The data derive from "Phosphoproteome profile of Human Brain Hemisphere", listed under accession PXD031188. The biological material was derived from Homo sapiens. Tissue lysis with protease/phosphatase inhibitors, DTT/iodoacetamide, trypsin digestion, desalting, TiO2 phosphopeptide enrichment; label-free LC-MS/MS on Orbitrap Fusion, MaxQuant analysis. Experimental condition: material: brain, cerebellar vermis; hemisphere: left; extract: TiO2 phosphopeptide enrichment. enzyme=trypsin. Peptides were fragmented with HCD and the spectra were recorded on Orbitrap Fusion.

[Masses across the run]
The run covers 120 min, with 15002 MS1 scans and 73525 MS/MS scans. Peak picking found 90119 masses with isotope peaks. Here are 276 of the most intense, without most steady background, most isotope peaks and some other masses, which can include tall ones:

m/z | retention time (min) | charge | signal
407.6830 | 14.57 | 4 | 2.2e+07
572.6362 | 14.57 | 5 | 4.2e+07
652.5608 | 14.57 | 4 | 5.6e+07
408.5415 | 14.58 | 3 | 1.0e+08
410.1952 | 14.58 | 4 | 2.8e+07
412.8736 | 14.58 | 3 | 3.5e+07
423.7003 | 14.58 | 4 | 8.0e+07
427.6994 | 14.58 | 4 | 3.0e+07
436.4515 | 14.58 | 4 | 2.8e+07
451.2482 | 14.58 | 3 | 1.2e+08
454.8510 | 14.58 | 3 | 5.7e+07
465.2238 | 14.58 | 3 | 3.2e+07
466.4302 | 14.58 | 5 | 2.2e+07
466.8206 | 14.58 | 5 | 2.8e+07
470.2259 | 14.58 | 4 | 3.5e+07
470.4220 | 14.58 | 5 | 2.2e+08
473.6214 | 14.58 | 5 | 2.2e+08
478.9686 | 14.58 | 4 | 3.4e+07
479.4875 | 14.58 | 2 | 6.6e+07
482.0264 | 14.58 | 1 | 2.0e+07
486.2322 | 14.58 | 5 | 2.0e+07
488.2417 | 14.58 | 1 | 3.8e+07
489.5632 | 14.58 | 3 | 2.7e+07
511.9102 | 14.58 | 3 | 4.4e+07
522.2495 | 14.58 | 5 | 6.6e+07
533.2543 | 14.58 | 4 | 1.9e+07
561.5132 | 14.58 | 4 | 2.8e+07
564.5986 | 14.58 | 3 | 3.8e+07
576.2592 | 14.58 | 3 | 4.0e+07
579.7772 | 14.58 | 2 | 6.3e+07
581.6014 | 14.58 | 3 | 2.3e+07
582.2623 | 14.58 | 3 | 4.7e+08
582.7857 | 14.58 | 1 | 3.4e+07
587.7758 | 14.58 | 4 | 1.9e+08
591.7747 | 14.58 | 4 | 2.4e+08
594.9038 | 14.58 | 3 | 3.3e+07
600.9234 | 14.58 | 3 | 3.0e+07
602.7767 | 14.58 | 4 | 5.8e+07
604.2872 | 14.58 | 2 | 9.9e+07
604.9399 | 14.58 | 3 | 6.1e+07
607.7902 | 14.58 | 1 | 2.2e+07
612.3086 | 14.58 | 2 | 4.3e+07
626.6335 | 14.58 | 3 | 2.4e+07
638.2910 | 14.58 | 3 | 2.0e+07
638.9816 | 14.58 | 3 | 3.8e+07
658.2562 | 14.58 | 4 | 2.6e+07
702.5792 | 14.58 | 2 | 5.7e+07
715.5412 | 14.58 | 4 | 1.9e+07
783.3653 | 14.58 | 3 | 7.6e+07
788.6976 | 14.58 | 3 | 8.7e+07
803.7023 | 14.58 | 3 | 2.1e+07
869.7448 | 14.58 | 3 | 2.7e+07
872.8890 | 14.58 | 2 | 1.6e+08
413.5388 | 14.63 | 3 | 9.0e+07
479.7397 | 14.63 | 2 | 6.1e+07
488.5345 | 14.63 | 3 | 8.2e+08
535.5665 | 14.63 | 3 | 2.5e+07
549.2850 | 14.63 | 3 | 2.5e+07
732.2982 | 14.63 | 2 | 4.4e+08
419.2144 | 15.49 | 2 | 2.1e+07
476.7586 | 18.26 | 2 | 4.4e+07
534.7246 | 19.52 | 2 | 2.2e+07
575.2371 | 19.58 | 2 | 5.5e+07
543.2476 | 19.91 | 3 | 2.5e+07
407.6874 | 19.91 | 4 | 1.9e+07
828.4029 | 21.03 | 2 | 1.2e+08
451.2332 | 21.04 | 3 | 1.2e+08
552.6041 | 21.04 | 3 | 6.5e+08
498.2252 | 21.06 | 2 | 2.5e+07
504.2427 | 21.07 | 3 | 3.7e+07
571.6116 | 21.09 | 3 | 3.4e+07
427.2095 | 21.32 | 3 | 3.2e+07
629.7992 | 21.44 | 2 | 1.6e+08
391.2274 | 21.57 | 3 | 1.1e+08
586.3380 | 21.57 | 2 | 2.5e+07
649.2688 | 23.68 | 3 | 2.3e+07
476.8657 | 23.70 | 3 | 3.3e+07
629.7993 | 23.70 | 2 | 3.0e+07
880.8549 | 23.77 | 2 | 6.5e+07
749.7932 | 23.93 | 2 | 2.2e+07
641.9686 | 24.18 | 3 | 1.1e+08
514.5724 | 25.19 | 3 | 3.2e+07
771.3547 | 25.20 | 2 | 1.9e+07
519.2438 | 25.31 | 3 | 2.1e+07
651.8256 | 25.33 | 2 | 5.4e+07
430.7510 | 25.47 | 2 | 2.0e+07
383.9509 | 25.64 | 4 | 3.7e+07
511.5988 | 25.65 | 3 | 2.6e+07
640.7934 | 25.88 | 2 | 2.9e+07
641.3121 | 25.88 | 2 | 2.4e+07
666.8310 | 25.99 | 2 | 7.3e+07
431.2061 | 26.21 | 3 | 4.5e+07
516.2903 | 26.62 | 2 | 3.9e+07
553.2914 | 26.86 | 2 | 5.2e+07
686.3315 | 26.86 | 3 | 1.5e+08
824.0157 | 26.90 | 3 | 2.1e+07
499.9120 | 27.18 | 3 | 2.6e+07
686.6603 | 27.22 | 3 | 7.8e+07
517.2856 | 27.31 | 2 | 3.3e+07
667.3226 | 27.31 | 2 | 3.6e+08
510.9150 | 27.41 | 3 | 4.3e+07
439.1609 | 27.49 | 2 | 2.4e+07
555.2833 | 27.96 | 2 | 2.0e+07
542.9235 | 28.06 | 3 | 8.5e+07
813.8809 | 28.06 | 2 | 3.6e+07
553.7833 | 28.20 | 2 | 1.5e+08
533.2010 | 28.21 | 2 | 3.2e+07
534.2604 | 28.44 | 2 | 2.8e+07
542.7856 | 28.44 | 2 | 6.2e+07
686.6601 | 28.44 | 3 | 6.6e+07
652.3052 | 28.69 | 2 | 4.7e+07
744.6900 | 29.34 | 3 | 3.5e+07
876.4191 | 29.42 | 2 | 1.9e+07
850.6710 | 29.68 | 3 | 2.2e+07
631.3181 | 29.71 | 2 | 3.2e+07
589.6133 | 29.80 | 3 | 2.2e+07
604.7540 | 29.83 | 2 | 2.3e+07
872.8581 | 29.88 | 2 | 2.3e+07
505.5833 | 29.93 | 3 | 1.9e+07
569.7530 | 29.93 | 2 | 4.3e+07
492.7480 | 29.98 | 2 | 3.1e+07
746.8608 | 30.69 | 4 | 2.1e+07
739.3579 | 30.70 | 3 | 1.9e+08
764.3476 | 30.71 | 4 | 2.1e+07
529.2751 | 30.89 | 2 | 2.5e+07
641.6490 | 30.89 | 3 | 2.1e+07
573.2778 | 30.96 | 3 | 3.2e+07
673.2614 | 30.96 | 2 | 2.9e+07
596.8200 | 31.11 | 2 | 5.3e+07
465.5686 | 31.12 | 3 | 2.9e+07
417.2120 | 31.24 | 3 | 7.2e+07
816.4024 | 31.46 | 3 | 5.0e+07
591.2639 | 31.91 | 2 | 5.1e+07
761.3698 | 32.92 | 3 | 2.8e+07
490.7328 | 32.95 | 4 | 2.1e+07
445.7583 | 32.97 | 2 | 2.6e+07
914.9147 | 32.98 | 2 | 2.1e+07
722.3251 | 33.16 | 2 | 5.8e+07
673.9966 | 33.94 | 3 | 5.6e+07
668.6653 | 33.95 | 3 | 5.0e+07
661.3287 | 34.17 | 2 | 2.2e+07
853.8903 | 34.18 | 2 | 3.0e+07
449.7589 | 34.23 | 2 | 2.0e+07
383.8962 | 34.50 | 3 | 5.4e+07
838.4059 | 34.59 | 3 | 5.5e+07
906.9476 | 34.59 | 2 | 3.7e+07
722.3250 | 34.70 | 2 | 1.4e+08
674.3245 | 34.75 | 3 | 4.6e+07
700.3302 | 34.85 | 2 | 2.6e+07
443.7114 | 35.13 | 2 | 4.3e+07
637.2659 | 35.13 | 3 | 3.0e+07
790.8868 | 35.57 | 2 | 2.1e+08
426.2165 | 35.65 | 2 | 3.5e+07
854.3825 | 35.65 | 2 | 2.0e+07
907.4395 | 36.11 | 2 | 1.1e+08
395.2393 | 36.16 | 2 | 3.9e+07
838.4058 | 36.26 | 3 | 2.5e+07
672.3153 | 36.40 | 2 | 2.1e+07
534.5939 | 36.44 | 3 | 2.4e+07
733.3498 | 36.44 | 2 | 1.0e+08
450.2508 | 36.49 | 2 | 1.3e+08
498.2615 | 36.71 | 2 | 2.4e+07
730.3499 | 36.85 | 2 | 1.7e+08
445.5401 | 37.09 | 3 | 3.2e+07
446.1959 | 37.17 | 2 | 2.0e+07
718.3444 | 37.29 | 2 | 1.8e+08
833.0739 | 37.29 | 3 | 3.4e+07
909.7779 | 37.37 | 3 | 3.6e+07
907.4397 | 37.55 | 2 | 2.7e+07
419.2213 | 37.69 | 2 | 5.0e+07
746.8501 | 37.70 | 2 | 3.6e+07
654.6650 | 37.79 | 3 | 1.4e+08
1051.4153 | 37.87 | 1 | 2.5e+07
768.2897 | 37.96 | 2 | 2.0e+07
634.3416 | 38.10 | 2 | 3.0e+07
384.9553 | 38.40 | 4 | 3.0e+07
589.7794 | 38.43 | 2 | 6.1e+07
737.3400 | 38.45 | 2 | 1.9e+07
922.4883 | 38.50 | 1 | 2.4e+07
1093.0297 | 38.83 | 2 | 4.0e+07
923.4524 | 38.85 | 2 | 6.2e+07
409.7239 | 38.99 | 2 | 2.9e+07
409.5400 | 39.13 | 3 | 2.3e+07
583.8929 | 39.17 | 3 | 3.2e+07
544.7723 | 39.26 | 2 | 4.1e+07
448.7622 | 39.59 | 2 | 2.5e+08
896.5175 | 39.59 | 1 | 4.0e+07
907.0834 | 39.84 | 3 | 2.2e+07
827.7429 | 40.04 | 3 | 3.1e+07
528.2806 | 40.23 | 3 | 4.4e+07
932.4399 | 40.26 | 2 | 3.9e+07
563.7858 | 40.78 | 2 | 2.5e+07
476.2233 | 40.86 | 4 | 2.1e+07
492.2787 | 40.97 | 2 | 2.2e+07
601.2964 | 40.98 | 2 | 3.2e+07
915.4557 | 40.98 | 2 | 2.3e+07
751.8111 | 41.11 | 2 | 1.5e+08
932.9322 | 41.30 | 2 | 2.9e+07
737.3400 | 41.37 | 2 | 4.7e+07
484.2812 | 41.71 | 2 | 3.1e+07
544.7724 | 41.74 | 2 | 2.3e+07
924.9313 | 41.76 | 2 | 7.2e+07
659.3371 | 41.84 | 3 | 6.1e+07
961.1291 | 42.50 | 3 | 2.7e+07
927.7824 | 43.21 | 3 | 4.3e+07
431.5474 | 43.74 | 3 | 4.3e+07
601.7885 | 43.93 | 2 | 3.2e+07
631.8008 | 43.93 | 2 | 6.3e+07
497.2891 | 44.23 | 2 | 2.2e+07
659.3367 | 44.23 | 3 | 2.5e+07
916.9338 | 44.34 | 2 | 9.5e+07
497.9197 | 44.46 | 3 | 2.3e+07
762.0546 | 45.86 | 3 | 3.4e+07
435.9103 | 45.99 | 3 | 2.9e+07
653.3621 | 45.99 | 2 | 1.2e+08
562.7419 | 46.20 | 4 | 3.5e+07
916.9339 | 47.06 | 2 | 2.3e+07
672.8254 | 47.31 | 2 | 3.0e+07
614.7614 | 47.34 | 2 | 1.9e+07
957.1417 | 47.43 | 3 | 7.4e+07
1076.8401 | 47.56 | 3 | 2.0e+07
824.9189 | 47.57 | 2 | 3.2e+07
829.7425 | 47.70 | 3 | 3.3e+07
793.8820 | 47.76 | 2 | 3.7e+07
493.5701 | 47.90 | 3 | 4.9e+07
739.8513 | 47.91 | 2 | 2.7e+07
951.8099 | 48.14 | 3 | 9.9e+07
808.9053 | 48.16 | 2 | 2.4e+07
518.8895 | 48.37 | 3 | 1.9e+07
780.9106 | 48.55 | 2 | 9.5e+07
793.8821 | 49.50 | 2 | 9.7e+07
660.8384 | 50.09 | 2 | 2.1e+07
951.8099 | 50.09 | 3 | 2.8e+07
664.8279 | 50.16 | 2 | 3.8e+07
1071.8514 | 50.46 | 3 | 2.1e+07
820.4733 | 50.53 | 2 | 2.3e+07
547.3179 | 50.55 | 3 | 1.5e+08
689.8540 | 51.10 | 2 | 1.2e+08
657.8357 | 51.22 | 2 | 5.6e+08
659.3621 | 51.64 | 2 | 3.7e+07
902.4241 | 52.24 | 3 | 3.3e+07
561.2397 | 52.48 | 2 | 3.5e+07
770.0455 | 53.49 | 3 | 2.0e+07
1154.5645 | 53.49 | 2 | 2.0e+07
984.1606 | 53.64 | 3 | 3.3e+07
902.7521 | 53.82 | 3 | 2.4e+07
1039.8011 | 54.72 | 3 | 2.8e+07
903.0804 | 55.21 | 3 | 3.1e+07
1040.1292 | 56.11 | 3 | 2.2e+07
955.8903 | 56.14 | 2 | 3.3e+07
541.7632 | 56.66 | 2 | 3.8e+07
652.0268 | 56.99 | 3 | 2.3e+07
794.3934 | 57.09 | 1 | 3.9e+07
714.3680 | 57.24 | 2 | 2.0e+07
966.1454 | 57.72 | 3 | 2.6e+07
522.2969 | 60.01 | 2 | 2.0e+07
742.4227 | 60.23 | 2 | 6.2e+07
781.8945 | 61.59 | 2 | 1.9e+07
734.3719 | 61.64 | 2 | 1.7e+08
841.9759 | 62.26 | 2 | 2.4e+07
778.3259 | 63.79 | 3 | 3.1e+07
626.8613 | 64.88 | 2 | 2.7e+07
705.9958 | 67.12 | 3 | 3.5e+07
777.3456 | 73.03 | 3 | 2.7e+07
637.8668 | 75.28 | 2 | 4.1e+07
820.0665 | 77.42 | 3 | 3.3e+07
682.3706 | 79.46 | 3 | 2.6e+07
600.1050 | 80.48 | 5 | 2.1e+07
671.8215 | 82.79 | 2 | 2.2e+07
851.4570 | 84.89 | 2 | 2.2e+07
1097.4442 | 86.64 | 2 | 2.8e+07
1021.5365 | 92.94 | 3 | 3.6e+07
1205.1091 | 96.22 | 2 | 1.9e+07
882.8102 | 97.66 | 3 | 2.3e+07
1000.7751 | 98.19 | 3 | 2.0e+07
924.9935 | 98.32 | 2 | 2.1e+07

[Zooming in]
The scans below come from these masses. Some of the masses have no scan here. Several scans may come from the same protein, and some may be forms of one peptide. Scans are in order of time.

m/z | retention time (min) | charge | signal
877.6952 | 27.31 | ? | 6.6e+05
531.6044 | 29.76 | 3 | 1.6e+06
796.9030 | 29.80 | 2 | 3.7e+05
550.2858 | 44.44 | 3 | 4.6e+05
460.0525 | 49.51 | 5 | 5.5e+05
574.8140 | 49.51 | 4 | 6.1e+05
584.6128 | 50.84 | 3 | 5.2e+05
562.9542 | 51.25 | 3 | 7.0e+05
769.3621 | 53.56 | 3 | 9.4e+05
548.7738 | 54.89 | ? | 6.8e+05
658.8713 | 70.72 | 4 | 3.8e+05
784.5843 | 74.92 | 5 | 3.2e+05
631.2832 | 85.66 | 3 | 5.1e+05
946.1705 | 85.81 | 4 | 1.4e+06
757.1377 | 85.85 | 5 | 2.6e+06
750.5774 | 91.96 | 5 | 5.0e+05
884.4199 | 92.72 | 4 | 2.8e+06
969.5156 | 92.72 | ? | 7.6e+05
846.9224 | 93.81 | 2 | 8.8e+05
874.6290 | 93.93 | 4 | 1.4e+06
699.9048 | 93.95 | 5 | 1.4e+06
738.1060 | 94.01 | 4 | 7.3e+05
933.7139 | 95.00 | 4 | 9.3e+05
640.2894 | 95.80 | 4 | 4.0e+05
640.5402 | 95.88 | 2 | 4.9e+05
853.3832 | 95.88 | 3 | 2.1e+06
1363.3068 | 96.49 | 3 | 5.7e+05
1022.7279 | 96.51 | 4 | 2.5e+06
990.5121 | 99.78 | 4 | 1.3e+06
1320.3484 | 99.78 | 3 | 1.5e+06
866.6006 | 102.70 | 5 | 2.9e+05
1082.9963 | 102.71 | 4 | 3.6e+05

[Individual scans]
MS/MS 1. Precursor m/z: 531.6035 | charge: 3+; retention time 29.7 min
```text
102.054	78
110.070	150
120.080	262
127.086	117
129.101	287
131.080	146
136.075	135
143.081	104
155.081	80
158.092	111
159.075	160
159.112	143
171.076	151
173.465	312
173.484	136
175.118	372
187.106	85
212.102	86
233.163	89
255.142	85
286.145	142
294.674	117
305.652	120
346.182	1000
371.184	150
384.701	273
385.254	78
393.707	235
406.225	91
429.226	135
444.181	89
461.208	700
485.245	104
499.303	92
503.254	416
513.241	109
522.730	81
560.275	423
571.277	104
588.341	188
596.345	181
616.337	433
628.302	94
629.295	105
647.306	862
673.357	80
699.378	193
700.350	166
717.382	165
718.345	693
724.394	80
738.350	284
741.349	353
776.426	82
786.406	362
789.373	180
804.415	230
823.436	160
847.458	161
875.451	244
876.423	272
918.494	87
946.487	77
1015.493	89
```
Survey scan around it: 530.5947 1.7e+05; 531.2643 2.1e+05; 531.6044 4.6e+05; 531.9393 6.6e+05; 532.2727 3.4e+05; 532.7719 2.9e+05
Suggested sequence: SRTASLTSAASVDGNR (0.99)
Peak labels:
175.118  y1 +R
346.182  y3 +GN
461.208  y4 +D
560.275  y5 +V
647.306  y6 +S
718.345  y7 +A
789.373  y8 +A
503.254  b5
616.337  b6 +L
717.382  b7 +T
804.415  b8 +S
875.451  b9 +A
946.487  b10 +A
158.092  y1-NH3
444.181  y4-NH3
629.295  y6-H2O
485.245  b5-H2O
699.378  b7-H2O
786.406  b8-H2O
393.707  b8-H2O^2+
429.226  b9-H2O^2+
588.341  a6
776.426  a8
847.458  a9
918.494  a10
131.080  internal AS-CO
143.081  internal AA
159.075  internal AS
159.112  internal SV-CO
187.106  internal SV

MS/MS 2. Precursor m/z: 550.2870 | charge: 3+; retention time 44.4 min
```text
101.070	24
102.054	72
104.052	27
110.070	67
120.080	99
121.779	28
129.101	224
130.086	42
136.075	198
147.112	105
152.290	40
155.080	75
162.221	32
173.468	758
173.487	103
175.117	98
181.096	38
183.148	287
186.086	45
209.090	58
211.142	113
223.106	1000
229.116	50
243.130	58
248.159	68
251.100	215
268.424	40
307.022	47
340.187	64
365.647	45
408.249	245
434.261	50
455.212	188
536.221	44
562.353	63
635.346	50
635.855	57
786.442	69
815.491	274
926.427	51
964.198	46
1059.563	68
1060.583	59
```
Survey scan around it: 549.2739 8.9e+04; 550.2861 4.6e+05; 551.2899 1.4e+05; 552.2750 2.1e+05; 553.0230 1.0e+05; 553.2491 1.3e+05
Suggested sequence: SYEPLEDPGVKSVTK (0.99)
Peak labels:
147.112  y1 +K
248.159  y2 +T
434.261  y4 +SV
562.353  y5 +K
815.491  y8 +PGV
408.249  y8^2+
1059.563  y10 +ED
635.346  y12^2+ +PL
251.100  b2 +SY
129.101  y1-H2O
130.086  y1-NH3
223.106  a2
155.080  internal PG
183.148  internal PL-CO
211.142  internal PL
243.130  internal LE
340.187  internal EPL
455.212  internal PLED
102.054  imm(E)
136.075  imm(Y)

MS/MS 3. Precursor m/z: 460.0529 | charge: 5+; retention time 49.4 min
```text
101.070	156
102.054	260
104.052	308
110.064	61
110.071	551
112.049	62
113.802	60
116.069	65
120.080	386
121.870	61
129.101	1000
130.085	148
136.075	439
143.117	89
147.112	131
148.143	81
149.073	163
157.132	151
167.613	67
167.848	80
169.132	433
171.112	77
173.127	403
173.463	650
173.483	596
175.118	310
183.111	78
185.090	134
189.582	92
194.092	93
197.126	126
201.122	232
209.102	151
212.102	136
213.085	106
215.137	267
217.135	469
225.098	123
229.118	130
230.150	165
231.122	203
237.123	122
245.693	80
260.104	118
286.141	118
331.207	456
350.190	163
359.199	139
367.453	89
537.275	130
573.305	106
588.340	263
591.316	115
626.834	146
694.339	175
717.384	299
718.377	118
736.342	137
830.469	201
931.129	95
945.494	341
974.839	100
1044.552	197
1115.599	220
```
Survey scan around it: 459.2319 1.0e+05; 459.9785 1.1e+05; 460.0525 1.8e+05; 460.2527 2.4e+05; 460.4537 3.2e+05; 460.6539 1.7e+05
Suggested sequence: IMQTVEITKHAVDIEEKGVR (0.90)
Peak labels:
175.118  y1 +R
331.207  y3 +GV
588.340  y5 +EK
717.384  y6 +E
359.199  y6^2+
830.469  y7 +I
945.494  y8 +D
1044.552  y9 +V
1115.599  y10 +A
573.305  b5
591.316  b10^2+
626.834  b11^2+ +A
350.190  y6-H2O^2+
217.135  a2
101.070  imm(Q)
102.054  imm(E)
104.052  imm(M)
110.071  imm(H)

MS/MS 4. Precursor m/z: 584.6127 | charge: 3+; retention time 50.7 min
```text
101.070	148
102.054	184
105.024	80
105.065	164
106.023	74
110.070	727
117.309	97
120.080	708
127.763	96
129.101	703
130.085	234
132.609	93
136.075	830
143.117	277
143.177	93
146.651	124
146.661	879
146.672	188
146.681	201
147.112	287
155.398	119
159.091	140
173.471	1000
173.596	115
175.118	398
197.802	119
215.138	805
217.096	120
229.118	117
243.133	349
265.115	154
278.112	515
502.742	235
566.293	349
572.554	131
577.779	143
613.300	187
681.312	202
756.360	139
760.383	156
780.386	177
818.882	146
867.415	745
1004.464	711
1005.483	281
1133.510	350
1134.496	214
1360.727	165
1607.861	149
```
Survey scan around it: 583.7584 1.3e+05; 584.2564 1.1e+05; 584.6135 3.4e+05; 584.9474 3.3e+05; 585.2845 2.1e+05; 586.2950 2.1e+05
Suggested sequence: IEYNVEHSVDYVER (0.99)
Peak labels:
175.118  y1 +R
566.293  y4 +YVE
681.312  y5 +D
780.386  y6 +V
867.415  y7 +S
1004.464  y8 +H
502.742  y8^2+
1133.510  y9 +E
243.133  b2 +IE
215.138  a2
229.118  internal VE
278.112  internal YN
102.054  imm(E)
110.070  imm(H)
136.075  imm(Y)

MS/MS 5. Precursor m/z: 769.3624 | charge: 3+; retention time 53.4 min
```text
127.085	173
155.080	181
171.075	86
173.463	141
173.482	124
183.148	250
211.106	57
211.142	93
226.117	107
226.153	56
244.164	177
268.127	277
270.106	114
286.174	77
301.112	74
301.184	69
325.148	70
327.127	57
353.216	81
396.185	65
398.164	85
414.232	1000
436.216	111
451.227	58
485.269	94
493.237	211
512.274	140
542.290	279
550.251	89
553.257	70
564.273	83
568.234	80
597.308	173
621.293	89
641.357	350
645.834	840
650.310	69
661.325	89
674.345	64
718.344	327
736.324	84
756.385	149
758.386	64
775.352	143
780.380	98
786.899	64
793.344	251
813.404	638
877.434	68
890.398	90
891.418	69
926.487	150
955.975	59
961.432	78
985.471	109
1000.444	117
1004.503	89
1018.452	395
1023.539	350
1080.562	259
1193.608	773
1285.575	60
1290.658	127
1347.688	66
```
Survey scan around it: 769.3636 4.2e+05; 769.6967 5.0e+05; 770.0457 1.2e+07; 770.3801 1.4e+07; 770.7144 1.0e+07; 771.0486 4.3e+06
Suggested sequence: no peptide assigned

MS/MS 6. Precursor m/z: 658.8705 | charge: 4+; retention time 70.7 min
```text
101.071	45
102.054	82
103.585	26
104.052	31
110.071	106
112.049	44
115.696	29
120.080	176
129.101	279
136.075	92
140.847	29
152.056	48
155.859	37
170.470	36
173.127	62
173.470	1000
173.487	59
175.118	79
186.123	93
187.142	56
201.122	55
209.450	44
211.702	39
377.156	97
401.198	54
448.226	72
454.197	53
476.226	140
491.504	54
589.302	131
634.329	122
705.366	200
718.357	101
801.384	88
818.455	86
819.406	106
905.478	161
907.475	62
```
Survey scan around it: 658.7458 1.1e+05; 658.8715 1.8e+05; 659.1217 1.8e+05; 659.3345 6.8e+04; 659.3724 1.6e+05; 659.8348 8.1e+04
Suggested sequence: (pyro)-QQHVIETLIGKKQQISLATQMVR (0.90)
Peak labels:
175.118  y1 +R
634.329  y5
705.366  y6 +A
818.455  y7 +L
905.478  y8 +S
377.156  b3 +(pyro)-QQH
476.226  b4 +V
589.302  b5 +I
718.357  b6 +E
819.406  b7 +T
801.384  b7-H2O
401.198  b7-H2O^2+
448.226  a4
101.071  imm(Q)
102.054  imm(E)
104.052  imm(M)
110.071  imm(H)

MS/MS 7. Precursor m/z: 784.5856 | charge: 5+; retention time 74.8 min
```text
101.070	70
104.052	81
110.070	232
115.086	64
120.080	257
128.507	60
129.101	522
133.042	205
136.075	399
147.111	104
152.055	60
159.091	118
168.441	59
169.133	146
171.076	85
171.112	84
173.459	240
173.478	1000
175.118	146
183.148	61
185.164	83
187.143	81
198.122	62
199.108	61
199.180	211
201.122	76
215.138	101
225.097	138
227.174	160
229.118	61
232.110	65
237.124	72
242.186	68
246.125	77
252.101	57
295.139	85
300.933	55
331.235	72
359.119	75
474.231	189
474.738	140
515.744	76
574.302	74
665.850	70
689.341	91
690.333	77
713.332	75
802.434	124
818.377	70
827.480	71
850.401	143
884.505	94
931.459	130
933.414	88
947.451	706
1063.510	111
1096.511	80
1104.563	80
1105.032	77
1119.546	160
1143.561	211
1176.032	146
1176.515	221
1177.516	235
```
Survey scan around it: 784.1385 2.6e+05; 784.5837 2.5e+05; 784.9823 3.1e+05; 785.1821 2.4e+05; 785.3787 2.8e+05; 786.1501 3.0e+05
Suggested sequence: IKVSKAAADLMTYC(cam)DAHAC(cam)EDPLITPVPTSENPFR selected as M+1 (0.60)
Peak labels:
175.118  y1 +R
850.401  y7
947.451  y8 +P
474.231  y8^2+
1143.561  y10 +PV
242.186  b2 +IK
884.505  b9
1176.032  b21^2+
104.052  imm(M)
110.070  imm(H)
120.080  imm(F)
133.042  imm(C(cam))
136.075  imm(Y)

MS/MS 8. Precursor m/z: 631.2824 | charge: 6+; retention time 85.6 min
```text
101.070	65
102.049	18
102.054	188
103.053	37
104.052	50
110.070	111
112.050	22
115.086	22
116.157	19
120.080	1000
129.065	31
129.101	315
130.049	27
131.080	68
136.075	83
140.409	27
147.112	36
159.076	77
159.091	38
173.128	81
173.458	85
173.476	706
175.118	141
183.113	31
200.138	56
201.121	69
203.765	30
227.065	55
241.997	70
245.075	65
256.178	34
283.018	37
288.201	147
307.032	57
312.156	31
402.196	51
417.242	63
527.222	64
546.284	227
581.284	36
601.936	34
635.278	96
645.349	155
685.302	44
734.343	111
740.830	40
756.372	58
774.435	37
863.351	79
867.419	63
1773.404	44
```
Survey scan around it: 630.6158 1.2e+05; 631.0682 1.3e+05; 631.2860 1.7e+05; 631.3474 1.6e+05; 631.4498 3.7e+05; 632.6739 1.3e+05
Suggested sequence: SAKDSDDEEEVVHVDRDHFMDEFFEQVEEIR selected as M+1 (0.60)
Peak labels:
175.118  y1 +R
288.201  y2 +I
417.242  y3 +E
546.284  y4 +E
645.349  y5 +V
159.076  b2 +SA
402.196  b4 +KD
131.080  a2
200.138  internal AK
227.065  internal DE-H2O
245.075  internal DE
101.070  imm(Q)
102.054  imm(E)
104.052  imm(M)
110.070  imm(H)
120.080  imm(F)

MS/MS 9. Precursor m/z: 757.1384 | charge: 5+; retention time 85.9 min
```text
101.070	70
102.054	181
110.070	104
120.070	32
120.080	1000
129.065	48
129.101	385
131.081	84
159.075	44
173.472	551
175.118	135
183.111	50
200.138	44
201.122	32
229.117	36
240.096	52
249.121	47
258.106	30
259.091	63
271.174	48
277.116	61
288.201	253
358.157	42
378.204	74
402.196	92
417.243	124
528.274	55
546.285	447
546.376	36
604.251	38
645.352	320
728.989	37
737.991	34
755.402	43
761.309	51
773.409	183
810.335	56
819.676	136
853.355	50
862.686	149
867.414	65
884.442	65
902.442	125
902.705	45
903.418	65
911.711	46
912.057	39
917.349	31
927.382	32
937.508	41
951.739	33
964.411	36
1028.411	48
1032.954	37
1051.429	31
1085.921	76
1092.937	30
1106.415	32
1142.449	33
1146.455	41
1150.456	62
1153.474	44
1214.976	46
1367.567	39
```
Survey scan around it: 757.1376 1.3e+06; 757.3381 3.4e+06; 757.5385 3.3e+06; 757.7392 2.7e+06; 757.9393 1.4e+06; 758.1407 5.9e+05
Suggested sequence: SAKDSDDEEEVVHVDRDHFMDEFFEQVEEIR (0.90)
Peak labels:
175.118  y1 +R
288.201  y2 +I
417.243  y3 +E
546.285  y4 +E
645.352  y5 +V
773.409  y6 +Q
159.075  b2 +SA
402.196  b4 +KD
604.251  b6 +SD
1106.415  b10
819.676  b21^3+
862.686  b22^3+ +E
911.711  b23^3+ +F
271.174  y2-NH3
528.274  y4-H2O
755.402  y6-H2O
378.204  y6-H2O^2+
884.442  y7-H2O
131.081  a2
200.138  internal AK
201.122  internal EV-CO
229.117  internal EV
240.096  internal EQ-H2O
249.121  internal EF-CO
258.106  internal EQ
259.091  internal EE
277.116  internal EF
358.157  internal EEV
101.070  imm(Q)
102.054  imm(E)
110.070  imm(H)
120.080  imm(F)

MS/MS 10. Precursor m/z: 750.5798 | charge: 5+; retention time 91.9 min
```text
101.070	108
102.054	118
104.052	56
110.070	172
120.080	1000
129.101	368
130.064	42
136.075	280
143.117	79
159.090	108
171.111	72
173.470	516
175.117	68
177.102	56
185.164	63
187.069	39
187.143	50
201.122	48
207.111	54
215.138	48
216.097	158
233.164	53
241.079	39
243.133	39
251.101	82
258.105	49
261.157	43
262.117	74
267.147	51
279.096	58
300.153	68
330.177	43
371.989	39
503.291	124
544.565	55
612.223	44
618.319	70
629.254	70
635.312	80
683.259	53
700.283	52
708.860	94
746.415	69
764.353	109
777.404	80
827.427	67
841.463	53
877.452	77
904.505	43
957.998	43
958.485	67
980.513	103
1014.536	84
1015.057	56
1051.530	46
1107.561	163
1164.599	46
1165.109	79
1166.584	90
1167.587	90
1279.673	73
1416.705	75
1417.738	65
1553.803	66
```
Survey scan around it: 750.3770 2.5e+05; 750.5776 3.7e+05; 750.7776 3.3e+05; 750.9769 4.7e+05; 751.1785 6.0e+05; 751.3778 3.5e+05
Suggested sequence: QENQEAVGGFFSQIGELYVVHHLWAYKDLQSR (0.90)
Peak labels:
175.117  y1 +R
503.291  y4 +LQS
618.319  y5 +D
746.415  y6 +K
980.513  y8 +AY
1166.584  y9 +W
1279.673  y10 +L
708.860  y11^2+ +H
1553.803  y12 +H
777.404  y12^2+
957.998  y15^2+ +YVV
1014.536  y16^2+ +L
1107.561  y18^2+ +GE
1164.599  y30^3+
258.105  b2 +QE
629.254  b5 +NQE
700.283  b6 +A
241.079  b2-NH3
612.223  b5-NH3
683.259  b6-NH3
101.070  a1
143.117  internal AV-CO
171.111  internal AV
187.069  internal GE
215.138  internal EL-CO
216.097  internal SQ
243.133  internal EL
262.117  internal GGF
300.153  internal EAV
102.054  imm(E)
110.070  imm(H)
120.080  imm(F)
136.075  imm(Y)
159.090  imm(W)
1167.587  y9 iso1

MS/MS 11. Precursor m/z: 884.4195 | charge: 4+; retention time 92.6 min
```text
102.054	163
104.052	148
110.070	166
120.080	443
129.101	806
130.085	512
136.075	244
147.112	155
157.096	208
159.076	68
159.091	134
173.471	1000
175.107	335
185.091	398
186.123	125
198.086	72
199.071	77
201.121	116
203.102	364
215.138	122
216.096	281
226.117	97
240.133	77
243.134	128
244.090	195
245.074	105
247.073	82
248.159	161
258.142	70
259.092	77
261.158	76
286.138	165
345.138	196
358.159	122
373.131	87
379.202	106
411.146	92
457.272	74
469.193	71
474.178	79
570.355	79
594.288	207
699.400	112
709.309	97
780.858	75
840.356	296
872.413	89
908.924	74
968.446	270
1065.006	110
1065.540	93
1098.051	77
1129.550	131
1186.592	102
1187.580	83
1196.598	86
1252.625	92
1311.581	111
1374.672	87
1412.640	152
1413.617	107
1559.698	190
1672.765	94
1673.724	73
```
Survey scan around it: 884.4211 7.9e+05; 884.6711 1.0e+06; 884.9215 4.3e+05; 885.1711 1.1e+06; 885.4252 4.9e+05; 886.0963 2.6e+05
Suggested sequence: TTTNEELEDMLESGKLAIFTDDIKMDSQMTK (0.90)
Peak labels:
147.112  y1 +K
248.159  y2 +T
379.202  y3 +M
594.288  y5 +SQ
709.309  y6 +D
840.356  y7 +M
968.446  y8 +K
1311.581  y11 +DDI
1412.640  y12 +T
1559.698  y13 +F
1672.765  y14 +I
872.413  y15^2+ +A
1129.550  y20^2+
203.102  b2 +TT
129.101  y1-H2O
130.085  y1-NH3
185.091  b2-H2O
286.138  b3-H2O
175.107  a2
186.123  internal GK
198.086  internal TN-H2O
215.138  internal EL-CO
216.096  internal TN
243.134  internal EL
244.090  internal NE
245.074  internal ED
247.073  internal DM
259.092  internal EE
261.158  internal IF
345.138  internal TNE
358.159  internal LED
373.131  internal NEE
474.178  internal TNEE
102.054  imm(E)
104.052  imm(M)
120.080  imm(F)

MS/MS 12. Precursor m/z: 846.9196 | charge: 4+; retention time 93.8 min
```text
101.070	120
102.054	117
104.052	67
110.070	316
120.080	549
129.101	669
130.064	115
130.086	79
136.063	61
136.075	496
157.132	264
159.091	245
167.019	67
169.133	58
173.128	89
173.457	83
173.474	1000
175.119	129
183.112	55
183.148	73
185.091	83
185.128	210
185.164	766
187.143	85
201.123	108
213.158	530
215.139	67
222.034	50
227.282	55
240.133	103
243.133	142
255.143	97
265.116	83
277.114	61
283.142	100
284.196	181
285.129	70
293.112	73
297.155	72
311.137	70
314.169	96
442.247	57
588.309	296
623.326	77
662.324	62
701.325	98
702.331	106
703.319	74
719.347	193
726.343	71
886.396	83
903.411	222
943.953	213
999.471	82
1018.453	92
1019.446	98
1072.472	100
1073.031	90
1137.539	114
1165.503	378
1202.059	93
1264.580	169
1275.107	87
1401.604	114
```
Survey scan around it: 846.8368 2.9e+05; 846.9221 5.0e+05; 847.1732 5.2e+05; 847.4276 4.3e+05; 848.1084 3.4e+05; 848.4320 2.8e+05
Suggested sequence: VLALEYFFEEKQPLQFHVFDAEDGATSPR selected as M+1 (0.80) or VLALEYFFEEKQ(deam)PLQFHVFDAEDGATSPR (0.05)
Either deamidation, or the instrument picked a heavier isotope.
Peak labels under the best match:
175.119  y1 +R
588.309  y6
903.411  y9 +AED
1018.453  y10 +D
1165.503  y11 +F
1264.580  y12 +V
701.325  y13^2+ +H
943.953  y17^2+
213.158  b2 +VL
284.196  b3 +A
255.143  y2-NH3
442.247  y4-H2O
886.396  y9-NH3
999.471  y18-NH3^2+
185.164  a2
157.132  internal LA-CO
185.091  internal SP
185.128  internal LA
215.139  internal LE-CO
243.133  internal LE
265.116  internal EY-CO
283.142  internal YF-CO
293.112  internal EY
311.137  internal YF
314.169  internal ALE
623.326  internal PLQFH
101.070  imm(Q)
102.054  imm(E)
110.070  imm(H)
120.080  imm(F)
136.075  imm(Y)

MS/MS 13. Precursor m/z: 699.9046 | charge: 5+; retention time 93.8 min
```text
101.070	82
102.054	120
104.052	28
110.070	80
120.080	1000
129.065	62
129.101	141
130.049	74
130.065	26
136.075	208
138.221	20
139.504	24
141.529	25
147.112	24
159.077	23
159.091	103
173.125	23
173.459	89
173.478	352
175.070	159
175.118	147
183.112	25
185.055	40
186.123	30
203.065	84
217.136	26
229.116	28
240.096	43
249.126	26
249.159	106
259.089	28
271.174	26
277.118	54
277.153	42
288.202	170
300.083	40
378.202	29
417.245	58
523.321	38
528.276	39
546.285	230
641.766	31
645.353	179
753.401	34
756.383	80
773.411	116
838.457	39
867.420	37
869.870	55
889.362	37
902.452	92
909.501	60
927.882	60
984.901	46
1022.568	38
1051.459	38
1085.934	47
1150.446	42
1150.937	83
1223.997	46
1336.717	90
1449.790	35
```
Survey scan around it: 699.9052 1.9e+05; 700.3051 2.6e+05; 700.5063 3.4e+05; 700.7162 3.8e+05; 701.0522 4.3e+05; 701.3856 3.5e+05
Compared with scan 9, this peptide measures about 286.17 Da lighter. Shared peaks include scan 9's y1, y2, y3, y4, y5 and y6.
Suggested sequence: DSDDEEEVVHVDRDHFMDEFFEQVEEIR (0.90)
Peak labels:
175.118  y1 +R
288.202  y2 +I
417.245  y3 +E
546.285  y4 +E
645.353  y5 +V
773.411  y6 +Q
902.452  y7 +E
203.065  b2 +DS
889.362  b15^2+
1085.934  b18^2+ +FMD
1150.446  b19^2+ +E
271.174  y2-NH3
528.276  y4-H2O
756.383  y6-NH3
378.202  y6-H2O^2+
185.055  b2-H2O
300.083  b3-H2O
175.070  a2
229.116  internal EV
259.089  internal EE
277.118  internal EF
101.070  imm(Q)
102.054  imm(E)
104.052  imm(M)
110.070  imm(H)
120.080  imm(F)

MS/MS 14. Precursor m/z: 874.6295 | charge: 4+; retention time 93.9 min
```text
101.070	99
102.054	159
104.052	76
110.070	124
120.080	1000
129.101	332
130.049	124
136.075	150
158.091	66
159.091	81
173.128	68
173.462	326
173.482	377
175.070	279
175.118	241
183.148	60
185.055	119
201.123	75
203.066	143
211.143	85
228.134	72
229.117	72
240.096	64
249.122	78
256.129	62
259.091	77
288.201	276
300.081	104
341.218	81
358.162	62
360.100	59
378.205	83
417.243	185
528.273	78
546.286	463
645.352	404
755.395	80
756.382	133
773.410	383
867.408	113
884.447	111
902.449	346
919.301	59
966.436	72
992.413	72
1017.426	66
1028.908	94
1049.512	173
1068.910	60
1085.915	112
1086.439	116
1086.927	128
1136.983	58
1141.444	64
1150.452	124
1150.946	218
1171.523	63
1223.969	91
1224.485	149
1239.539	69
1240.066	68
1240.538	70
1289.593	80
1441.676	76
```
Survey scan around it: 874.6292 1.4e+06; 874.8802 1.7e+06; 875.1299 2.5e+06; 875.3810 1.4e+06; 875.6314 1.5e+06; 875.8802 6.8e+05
Same neutral mass as scan 13, in a different charge state and at about the same time. Recurring here: that scan's b19^2+, y1, y2, y3, y4, y5, y6 and y7.
Suggested sequence: DSDDEEEVVHVDRDHFMDEFFEQVEEIR (0.90)
Peak labels:
175.118  y1 +R
288.201  y2 +I
417.243  y3 +E
546.286  y4 +E
645.352  y5 +V
773.410  y6 +Q
902.449  y7 +E
1049.512  y8 +F
1239.539  y19^2+
203.066  b2 +DS
919.301  b8
1085.915  b18^2+
1150.452  b19^2+ +E
1223.969  b20^2+ +F
158.091  y1-NH3
528.273  y4-H2O
755.395  y6-H2O
756.382  y6-NH3
378.205  y6-H2O^2+
884.447  y7-H2O
185.055  b2-H2O
300.081  b3-H2O
1141.444  b19-H2O^2+
175.070  a2
201.123  internal EV-CO
228.134  internal QV
229.117  internal EV
259.091  internal EE
360.100  internal DDE
101.070  imm(Q)
102.054  imm(E)
104.052  imm(M)
110.070  imm(H)
120.080  imm(F)
1150.946  b19^2+ iso1

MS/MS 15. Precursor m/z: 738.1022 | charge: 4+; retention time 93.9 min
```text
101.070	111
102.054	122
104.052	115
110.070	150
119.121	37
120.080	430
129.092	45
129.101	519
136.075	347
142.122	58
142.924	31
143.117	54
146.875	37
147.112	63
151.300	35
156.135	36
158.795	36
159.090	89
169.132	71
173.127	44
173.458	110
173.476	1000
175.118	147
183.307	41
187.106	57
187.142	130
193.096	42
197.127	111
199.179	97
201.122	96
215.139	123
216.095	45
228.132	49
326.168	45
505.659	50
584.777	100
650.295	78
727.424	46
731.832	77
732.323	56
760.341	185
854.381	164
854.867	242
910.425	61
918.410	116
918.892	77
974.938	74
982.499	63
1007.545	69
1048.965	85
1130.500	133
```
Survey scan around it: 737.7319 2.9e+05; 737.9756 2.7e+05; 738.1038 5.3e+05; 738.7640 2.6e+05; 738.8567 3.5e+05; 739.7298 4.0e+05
Suggested sequence: LTEAFKYFLQ(deam)GMGYMASSC(cam)MTRLSR (0.75) or LTEAFKYFLQGMGYMASSC(cam)MTRLSR selected as M+1 (0.05)
Either deamidation, or the instrument picked a heavier isotope.
Peak labels under the best match:
175.118  y1 +R
584.777  y10^2+
650.295  y11^2+ +M
731.832  y12^2+ +Y
760.341  y13^2+ +G
854.381  y15^2+ +GM
918.892  y16^2+ +Q(deam)
1048.965  y18^2+ +FL
1130.500  y19^2+ +Y
215.139  b2 +LT
197.127  b2-H2O
326.168  b3-H2O
982.499  b8-H2O
918.410  b16-NH3^2+
187.142  a2
173.127  internal LS-CO
201.122  internal LS
102.054  imm(E)
104.052  imm(M)
120.080  imm(F)
136.075  imm(Y)

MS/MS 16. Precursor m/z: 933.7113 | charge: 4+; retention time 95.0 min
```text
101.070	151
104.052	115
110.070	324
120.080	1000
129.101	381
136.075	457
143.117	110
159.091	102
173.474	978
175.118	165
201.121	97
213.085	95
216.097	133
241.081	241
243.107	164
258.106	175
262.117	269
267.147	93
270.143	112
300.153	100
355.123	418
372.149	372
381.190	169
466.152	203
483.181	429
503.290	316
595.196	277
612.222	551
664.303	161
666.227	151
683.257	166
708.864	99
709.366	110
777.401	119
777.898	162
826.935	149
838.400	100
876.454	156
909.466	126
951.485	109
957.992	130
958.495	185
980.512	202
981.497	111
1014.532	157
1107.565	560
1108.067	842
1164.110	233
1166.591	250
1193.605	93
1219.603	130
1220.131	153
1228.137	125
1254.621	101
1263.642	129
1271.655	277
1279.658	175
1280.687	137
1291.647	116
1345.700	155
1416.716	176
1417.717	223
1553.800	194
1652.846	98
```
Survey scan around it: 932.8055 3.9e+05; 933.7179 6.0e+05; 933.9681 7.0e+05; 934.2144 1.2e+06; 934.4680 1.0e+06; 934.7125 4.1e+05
Relative to scan 10, this peptide measures about 17.05 Da lighter. The peaks in common include scan 10's y9, y10, y11^2+, y12, y12^2+, y15^2+, y16^2+ and y18^2+. Moved by the same mass: that scan's b5 to 612.222.
Suggested sequence: (pyro)-QENQEAVGGFFSQIGELYVVHHLWAYKDLQSR (0.99)
Peak labels:
175.118  y1 +R
503.290  y4 +LQS
909.466  y7 +YKD
980.512  y8 +A
1166.591  y9 +W
1279.658  y10 +L
1416.716  y11 +H
708.864  y11^2+
1553.800  y12 +H
777.401  y12^2+
1652.846  y13 +V
826.935  y13^2+
876.454  y14^2+ +V
957.992  y15^2+ +Y
1014.532  y16^2+ +L
1107.565  y18^2+ +GE
1164.110  y19^2+ +I
1228.137  y20^2+ +Q
1271.655  y21^2+ +S
241.081  b2 +(pyro)-QE
355.123  b3 +N
483.181  b4 +Q
612.222  b5 +E
683.257  b6 +A
1219.603  y20-NH3^2+
466.152  b4-NH3
595.196  b5-NH3
666.227  b6-NH3
213.085  a2
216.097  internal SQ
243.107  internal NQ
258.106  internal QE
262.117  internal GGF
300.153  internal EAV
372.149  internal ENQ
101.070  imm(Q)
110.070  imm(H)
120.080  imm(F)
136.075  imm(Y)
159.091  imm(W)
709.366  y11^2+ iso1
777.898  y12^2+ iso1
958.495  y15^2+ iso1
1108.067  y18^2+ iso1
1417.717  y11 iso1

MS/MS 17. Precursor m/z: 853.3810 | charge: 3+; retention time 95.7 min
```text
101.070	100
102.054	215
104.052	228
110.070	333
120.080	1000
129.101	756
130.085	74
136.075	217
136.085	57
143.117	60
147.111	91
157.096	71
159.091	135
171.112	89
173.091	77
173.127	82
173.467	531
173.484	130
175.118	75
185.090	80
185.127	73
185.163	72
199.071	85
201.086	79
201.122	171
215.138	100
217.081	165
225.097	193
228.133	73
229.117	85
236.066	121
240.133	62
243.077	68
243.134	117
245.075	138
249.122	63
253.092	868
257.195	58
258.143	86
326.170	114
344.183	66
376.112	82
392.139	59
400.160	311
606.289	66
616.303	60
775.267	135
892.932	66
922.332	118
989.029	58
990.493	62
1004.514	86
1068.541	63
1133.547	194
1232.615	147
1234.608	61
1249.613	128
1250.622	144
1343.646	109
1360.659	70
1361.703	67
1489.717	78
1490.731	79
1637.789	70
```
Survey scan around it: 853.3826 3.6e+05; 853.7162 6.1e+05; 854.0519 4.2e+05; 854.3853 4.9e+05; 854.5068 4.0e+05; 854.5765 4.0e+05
Suggested sequence: DHFMDEFFEQVEEIRGC(cam)IEK (0.99)
Peak labels:
147.111  y1 +K
606.289  y5
1004.514  y8 +EIR
1133.547  y9 +E
1232.615  y10 +V
1360.659  y11 +Q
1489.717  y12 +E
253.092  b2 +DH
400.160  b3 +F
775.267  b6 +MDE
922.332  b7 +F
129.101  y1-H2O
130.085  y1-NH3
258.143  y2-H2O
1343.646  y11-NH3
225.097  a2
201.122  internal VE-CO
215.138  internal EI-CO
217.081  internal DE-CO
228.133  internal QV
229.117  internal VE
243.134  internal EI
245.075  internal DE
376.112  internal MDE
101.070  imm(Q)
102.054  imm(E)
104.052  imm(M)
110.070  imm(H)
120.080  imm(F)
1490.731  y12 iso1

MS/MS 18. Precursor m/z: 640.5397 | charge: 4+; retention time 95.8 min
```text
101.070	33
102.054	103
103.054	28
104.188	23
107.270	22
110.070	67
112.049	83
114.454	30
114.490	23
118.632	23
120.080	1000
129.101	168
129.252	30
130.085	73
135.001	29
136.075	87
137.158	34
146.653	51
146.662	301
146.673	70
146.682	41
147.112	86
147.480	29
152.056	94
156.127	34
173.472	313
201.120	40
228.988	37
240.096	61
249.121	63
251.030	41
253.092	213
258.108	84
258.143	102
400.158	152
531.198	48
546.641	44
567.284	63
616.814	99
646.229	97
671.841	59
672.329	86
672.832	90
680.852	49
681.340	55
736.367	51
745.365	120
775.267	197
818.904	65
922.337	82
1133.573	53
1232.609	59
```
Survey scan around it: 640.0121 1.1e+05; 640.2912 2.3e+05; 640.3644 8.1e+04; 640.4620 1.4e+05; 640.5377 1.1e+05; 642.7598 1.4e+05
Suggested sequence: DHFMDEFFEQVEEIRGC(cam)IEK selected as M+1 (0.99)
Peak labels:
147.112  y1 +K
1133.573  y9
567.284  y9^2+
1232.609  y10 +V
616.814  y10^2+
680.852  y11^2+ +Q
745.365  y12^2+ +E
818.904  y13^2+ +F
253.092  b2 +DH
400.158  b3 +F
531.198  b4 +M
646.229  b5 +D
775.267  b6 +E
922.337  b7 +F
129.101  y1-H2O
130.085  y1-NH3
258.143  y2-H2O
671.841  y11-H2O^2+
672.329  y11-NH3^2+
736.367  y12-H2O^2+
240.096  internal EQ-H2O
258.108  internal EQ
101.070  imm(Q)
102.054  imm(E)
110.070  imm(H)
120.080  imm(F)
672.832  y11-NH3^2+ iso1

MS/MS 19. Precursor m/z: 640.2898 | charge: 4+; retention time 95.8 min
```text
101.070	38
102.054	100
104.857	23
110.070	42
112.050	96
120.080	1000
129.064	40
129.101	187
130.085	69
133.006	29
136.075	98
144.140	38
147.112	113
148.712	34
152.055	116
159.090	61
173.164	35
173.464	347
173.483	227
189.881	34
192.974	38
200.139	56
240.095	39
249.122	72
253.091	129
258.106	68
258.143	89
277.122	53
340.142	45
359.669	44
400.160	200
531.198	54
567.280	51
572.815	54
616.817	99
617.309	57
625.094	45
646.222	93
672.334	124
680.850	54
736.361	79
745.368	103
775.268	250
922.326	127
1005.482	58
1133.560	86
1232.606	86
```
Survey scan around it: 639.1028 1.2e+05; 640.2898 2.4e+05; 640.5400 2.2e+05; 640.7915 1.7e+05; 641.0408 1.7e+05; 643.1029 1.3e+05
The same neutral mass as scan 17, in a different charge state and at about the same time. The peaks in common include that scan's b2, b3, b6, b7, y1, y9 and y10.
Suggested sequence: DHFMDEFFEQVEEIRGC(cam)IEK (0.99)
Peak labels:
147.112  y1 +K
1133.560  y9
567.280  y9^2+
1232.606  y10 +V
616.817  y10^2+
680.850  y11^2+ +Q
745.368  y12^2+ +E
253.091  b2 +DH
400.160  b3 +F
531.198  b4 +M
646.222  b5 +D
775.268  b6 +E
922.326  b7 +F
129.101  y1-H2O
130.085  y1-NH3
258.143  y2-H2O
672.334  y11-NH3^2+
736.361  y12-H2O^2+
240.095  internal EQ-H2O
258.106  internal EQ
101.070  imm(Q)
102.054  imm(E)
110.070  imm(H)
120.080  imm(F)

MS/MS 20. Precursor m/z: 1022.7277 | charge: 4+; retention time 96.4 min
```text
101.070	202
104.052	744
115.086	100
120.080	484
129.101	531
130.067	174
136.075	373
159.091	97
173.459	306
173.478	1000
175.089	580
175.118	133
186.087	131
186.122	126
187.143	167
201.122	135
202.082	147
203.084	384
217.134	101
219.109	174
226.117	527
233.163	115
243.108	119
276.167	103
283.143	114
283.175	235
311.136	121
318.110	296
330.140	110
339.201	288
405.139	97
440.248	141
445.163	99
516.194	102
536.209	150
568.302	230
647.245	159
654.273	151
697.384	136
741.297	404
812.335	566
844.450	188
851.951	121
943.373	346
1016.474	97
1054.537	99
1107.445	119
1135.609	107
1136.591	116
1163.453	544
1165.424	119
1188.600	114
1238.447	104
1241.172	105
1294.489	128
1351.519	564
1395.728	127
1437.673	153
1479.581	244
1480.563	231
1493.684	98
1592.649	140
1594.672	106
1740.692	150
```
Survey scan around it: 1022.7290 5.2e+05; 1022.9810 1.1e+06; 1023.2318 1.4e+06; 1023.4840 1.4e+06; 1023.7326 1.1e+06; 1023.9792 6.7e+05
Suggested sequence: MADSGGQPQLTQPGKLTEAFKYFLQGMGYMASSC(cam)MTR (0.90)
Peak labels:
175.118  y1 +R
276.167  y2 +T
654.273  y5 +SC(cam)M
741.297  y6 +S
812.335  y7 +A
943.373  y8 +M
1163.453  y10 +GY
1294.489  y11 +M
1351.519  y12 +G
1479.581  y13 +Q
1592.649  y14 +L
1437.673  y25^2+
203.084  b2 +MA
318.110  b3 +D
405.139  b4 +S
647.245  b7 +GGQ
175.089  a2
186.087  internal GQ
186.122  internal GK
202.082  internal SGG
226.117  internal QP
243.108  internal GGQ
283.143  internal YF-CO
283.175  internal PGK
311.136  internal YF
330.140  internal SGGQ
339.201  internal PQL
440.248  internal PQLT
568.302  internal PQLTQ
101.070  imm(Q)
104.052  imm(M)
120.080  imm(F)
136.075  imm(Y)

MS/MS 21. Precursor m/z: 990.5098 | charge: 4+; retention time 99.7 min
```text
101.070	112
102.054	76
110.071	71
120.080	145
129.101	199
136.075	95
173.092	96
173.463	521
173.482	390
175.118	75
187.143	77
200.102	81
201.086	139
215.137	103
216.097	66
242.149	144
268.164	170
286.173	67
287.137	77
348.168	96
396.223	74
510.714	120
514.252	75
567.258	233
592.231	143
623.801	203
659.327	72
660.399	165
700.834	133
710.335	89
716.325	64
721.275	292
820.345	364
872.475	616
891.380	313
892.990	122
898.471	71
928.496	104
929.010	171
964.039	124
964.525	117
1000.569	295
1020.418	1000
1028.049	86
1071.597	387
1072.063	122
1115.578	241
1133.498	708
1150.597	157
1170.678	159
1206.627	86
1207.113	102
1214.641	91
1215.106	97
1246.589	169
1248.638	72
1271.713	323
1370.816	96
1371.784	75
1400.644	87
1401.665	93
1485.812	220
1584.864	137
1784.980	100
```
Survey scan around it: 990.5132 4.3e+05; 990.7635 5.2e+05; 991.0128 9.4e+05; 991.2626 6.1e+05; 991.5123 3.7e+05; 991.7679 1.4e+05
Suggested sequence: (pyro)-QVHDEEVAELLATLQASSQAAAEVDVTVAKPDLTSALR (0.99)
Peak labels:
175.118  y1 +R
660.399  y6
872.475  y8 +PD
1000.569  y9 +K
1071.597  y10 +A
1170.678  y11 +V
1271.713  y12 +T
1370.816  y13 +V
1485.812  y14 +D
1584.864  y15 +V
1784.980  y17 +AE
892.990  y17^2+
928.496  y18^2+ +A
964.039  y19^2+ +A
1028.049  y20^2+ +Q
1150.597  y23^2+ +ASS
1214.641  y24^2+ +Q
348.168  b3 +(pyro)-QVH
592.231  b5 +DE
721.275  b6 +E
820.345  b7 +V
891.380  b8 +A
1020.418  b9 +E
510.714  b9^2+
1133.498  b10 +L
567.258  b10^2+
1246.589  b11 +L
623.801  b11^2+
659.327  b12^2+ +A
1400.644  b13-H2O
1401.665  b13-NH3
700.834  b13-H2O^2+
173.092  internal AT
187.143  internal TL-CO
200.102  internal QA
201.086  internal AE
215.137  internal TL
216.097  internal SQ
242.149  internal LQ
268.164  internal LAT-H2O
286.173  internal LAT
514.252  internal PDLTS
101.070  imm(Q)
102.054  imm(E)
110.071  imm(H)

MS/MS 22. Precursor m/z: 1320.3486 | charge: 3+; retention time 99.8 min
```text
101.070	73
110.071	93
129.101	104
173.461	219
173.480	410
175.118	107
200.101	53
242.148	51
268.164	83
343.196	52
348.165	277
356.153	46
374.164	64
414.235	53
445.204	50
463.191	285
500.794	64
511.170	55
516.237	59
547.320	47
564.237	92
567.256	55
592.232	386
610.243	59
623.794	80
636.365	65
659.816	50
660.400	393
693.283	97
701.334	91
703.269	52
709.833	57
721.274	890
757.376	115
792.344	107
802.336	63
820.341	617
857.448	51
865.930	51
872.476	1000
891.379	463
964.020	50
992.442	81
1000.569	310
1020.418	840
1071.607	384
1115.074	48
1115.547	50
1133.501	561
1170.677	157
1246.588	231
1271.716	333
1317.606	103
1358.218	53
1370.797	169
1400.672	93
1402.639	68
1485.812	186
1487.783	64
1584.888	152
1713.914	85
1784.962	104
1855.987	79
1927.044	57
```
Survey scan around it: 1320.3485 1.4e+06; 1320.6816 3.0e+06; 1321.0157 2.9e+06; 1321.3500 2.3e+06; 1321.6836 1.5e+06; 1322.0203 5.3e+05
The same neutral mass as scan 21, at another charge and at about the same time. The peaks in common include that scan's y10, y11, y12, y13, y14, y15, y17 and y19^2+.
Suggested sequence: (pyro)-QVHDEEVAELLATLQASSQAAAEVDVTVAKPDLTSALR (0.99)
Peak labels:
175.118  y1 +R
547.320  y5
660.400  y6 +L
872.476  y8 +PD
1000.569  y9 +K
500.794  y9^2+
1071.607  y10 +A
1170.677  y11 +V
1271.716  y12 +T
636.365  y12^2+
1370.797  y13 +V
1485.812  y14 +D
1584.888  y15 +V
1713.914  y16 +E
1784.962  y17 +A
1855.987  y18 +A
1927.044  y19 +A
964.020  y19^2+
1115.074  y22^2+ +SSQ
348.165  b3 +(pyro)-QVH
463.191  b4 +D
592.232  b5 +E
721.274  b6 +E
820.341  b7 +V
891.379  b8 +A
1020.418  b9 +E
1133.501  b10 +L
567.256  b10^2+
1246.588  b11 +L
623.794  b11^2+
1317.606  b12 +A
709.833  b13^2+ +T
865.930  b16^2+ +LQA
703.269  b6-H2O
802.336  b7-H2O
1400.672  b13-H2O
701.334  b13-NH3^2+
757.376  b14-H2O^2+
564.237  a5
693.283  a6
792.344  a7
200.101  internal QA
242.148  internal LQ
343.196  internal TLQ
374.164  internal QASS
101.070  imm(Q)
110.071  imm(H)

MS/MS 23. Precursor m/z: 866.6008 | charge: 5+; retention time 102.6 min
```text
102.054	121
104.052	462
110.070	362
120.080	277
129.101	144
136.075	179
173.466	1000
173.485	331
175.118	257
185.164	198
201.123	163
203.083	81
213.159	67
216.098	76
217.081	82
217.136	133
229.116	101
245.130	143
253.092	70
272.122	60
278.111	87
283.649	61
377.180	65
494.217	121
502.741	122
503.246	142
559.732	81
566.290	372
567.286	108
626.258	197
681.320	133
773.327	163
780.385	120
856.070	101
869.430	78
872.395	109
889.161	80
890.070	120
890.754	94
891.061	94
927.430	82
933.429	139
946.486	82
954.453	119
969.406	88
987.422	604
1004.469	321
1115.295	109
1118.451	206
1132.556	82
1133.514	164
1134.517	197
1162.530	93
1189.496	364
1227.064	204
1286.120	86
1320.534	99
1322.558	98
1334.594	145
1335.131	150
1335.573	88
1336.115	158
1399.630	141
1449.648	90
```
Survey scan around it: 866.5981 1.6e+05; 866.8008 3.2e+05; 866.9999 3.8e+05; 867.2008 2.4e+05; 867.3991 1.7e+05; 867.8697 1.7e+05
Relative to scan 4, the neutral mass is about 2577.15 Da heavier. The peaks in common include scan 4's y1, y4, y5, y6, y8, y8^2+ and y9.
Suggested sequence: ELHDMFVDMAMLVESQGEMIDRIEYNVEHSVDYVER (0.90)
Peak labels:
175.118  y1 +R
566.290  y4 +YVE
283.649  y4^2+
681.320  y5 +D
780.385  y6 +V
1004.469  y8 +HS
502.741  y8^2+
1133.514  y9 +E
954.453  y15^2+
1227.064  y20^2+
1334.594  y22^2+ +SQ
890.070  y22^3+
626.258  b5
773.327  b6 +F
872.395  b7 +V
987.422  b8 +D
494.217  b8^2+
1118.451  b9 +M
559.732  b9^2+
1189.496  b10 +A
1320.534  b11 +M
969.406  b8-H2O
102.054  a1
185.164  internal LV-CO
201.123  internal VE-CO
203.083  internal MA
213.159  internal LV
216.098  internal SQ
217.081  internal ES
217.136  internal ML-CO
229.116  internal VE
245.130  internal ML
253.092  internal HD
278.111  internal YN
377.180  internal YNV
104.052  imm(M)
110.070  imm(H)
120.080  imm(F)
136.075  imm(Y)
503.246  y8^2+ iso1
1134.517  y9 iso1

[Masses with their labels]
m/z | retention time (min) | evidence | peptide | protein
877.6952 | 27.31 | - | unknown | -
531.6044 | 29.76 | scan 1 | SRTASLTSAASVDGNR | NDRG2
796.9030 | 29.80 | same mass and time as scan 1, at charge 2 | SRTASLTSAASVDGNR | NDRG2
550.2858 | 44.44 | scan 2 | SYEPLEDPGVKSVTK | TALDO1
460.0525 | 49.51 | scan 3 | IMQTVEITKHAVDIEEKGVR | SEPTIN4
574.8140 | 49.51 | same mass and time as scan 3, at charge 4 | IMQTVEITKHAVDIEEKGVR | SEPTIN4
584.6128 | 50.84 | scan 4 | IEYNVEHSVDYVER | STX1B
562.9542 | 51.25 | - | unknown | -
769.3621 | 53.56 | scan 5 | unknown | -
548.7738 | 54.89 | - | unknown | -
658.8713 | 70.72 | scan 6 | (pyro)-QQHVIETLIGKKQQISLATQMVR | CCT5
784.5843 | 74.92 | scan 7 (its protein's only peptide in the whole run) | IKVSKAAADLMTYC(cam)DAHAC(cam)EDPLITPVPTSENPFR selected as M+1 (uncertain) | GNG3, if the peptide is right (rests on one peptide)
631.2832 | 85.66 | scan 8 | SAKDSDDEEEVVHVDRDHFMDEFFEQVEEIR selected as M+1 (uncertain) | STX1B, if the peptide is right
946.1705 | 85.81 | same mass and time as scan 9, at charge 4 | SAKDSDDEEEVVHVDRDHFMDEFFEQVEEIR | STX1B
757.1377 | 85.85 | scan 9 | SAKDSDDEEEVVHVDRDHFMDEFFEQVEEIR | STX1B
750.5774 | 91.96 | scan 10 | QENQEAVGGFFSQIGELYVVHHLWAYKDLQSR | NIPSNAP1
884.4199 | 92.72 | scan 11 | TTTNEELEDMLESGKLAIFTDDIKMDSQMTK | STX1B
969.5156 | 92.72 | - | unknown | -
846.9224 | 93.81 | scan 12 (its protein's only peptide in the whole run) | VLALEYFFEEKQPLQFHVFDAEDGATSPR selected as M+1 (uncertain) | CPNE6 (rests on one peptide)
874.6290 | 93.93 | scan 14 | DSDDEEEVVHVDRDHFMDEFFEQVEEIR | STX1B
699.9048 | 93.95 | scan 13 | DSDDEEEVVHVDRDHFMDEFFEQVEEIR | STX1B
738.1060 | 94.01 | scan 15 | LTEAFKYFLQ(deam)GMGYMASSC(cam)MTRLSR (uncertain) | NDRG2, if the peptide is right
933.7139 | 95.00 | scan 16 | (pyro)-QENQEAVGGFFSQIGELYVVHHLWAYKDLQSR | NIPSNAP1
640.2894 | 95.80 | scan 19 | DHFMDEFFEQVEEIRGC(cam)IEK | STX1B
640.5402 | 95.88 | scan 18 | DHFMDEFFEQVEEIRGC(cam)IEK selected as M+1 | STX1B
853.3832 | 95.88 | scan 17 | DHFMDEFFEQVEEIRGC(cam)IEK | STX1B
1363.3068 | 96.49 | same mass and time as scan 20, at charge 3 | MADSGGQPQLTQPGKLTEAFKYFLQGMGYMASSC(cam)MTR | NDRG2
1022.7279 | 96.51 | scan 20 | MADSGGQPQLTQPGKLTEAFKYFLQGMGYMASSC(cam)MTR | NDRG2
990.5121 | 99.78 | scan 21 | (pyro)-QVHDEEVAELLATLQASSQAAAEVDVTVAKPDLTSALR | INA
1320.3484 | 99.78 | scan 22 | (pyro)-QVHDEEVAELLATLQASSQAAAEVDVTVAKPDLTSALR | INA
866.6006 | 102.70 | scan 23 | ELHDMFVDMAMLVESQGEMIDRIEYNVEHSVDYVER | STX1B
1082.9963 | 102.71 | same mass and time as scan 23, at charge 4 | ELHDMFVDMAMLVESQGEMIDRIEYNVEHSVDYVER | STX1B

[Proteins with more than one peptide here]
- Scans 1 and 20: 2 peptides of Protein NDRG2 (NDRG2, Q9UN36). These scans cover residues 288-324 and 328-343 of its 371 residues. Scan 15 may belong here too.
- Scans 4, 9, 11, 13, 14, 17, 18, 19 and 23: 6 peptides of Syntaxin-1B (STX1B, P61266). These scans cover residues 10-45, 158-188 and 210-245 of its 288 residues. Scan 8 may belong here too.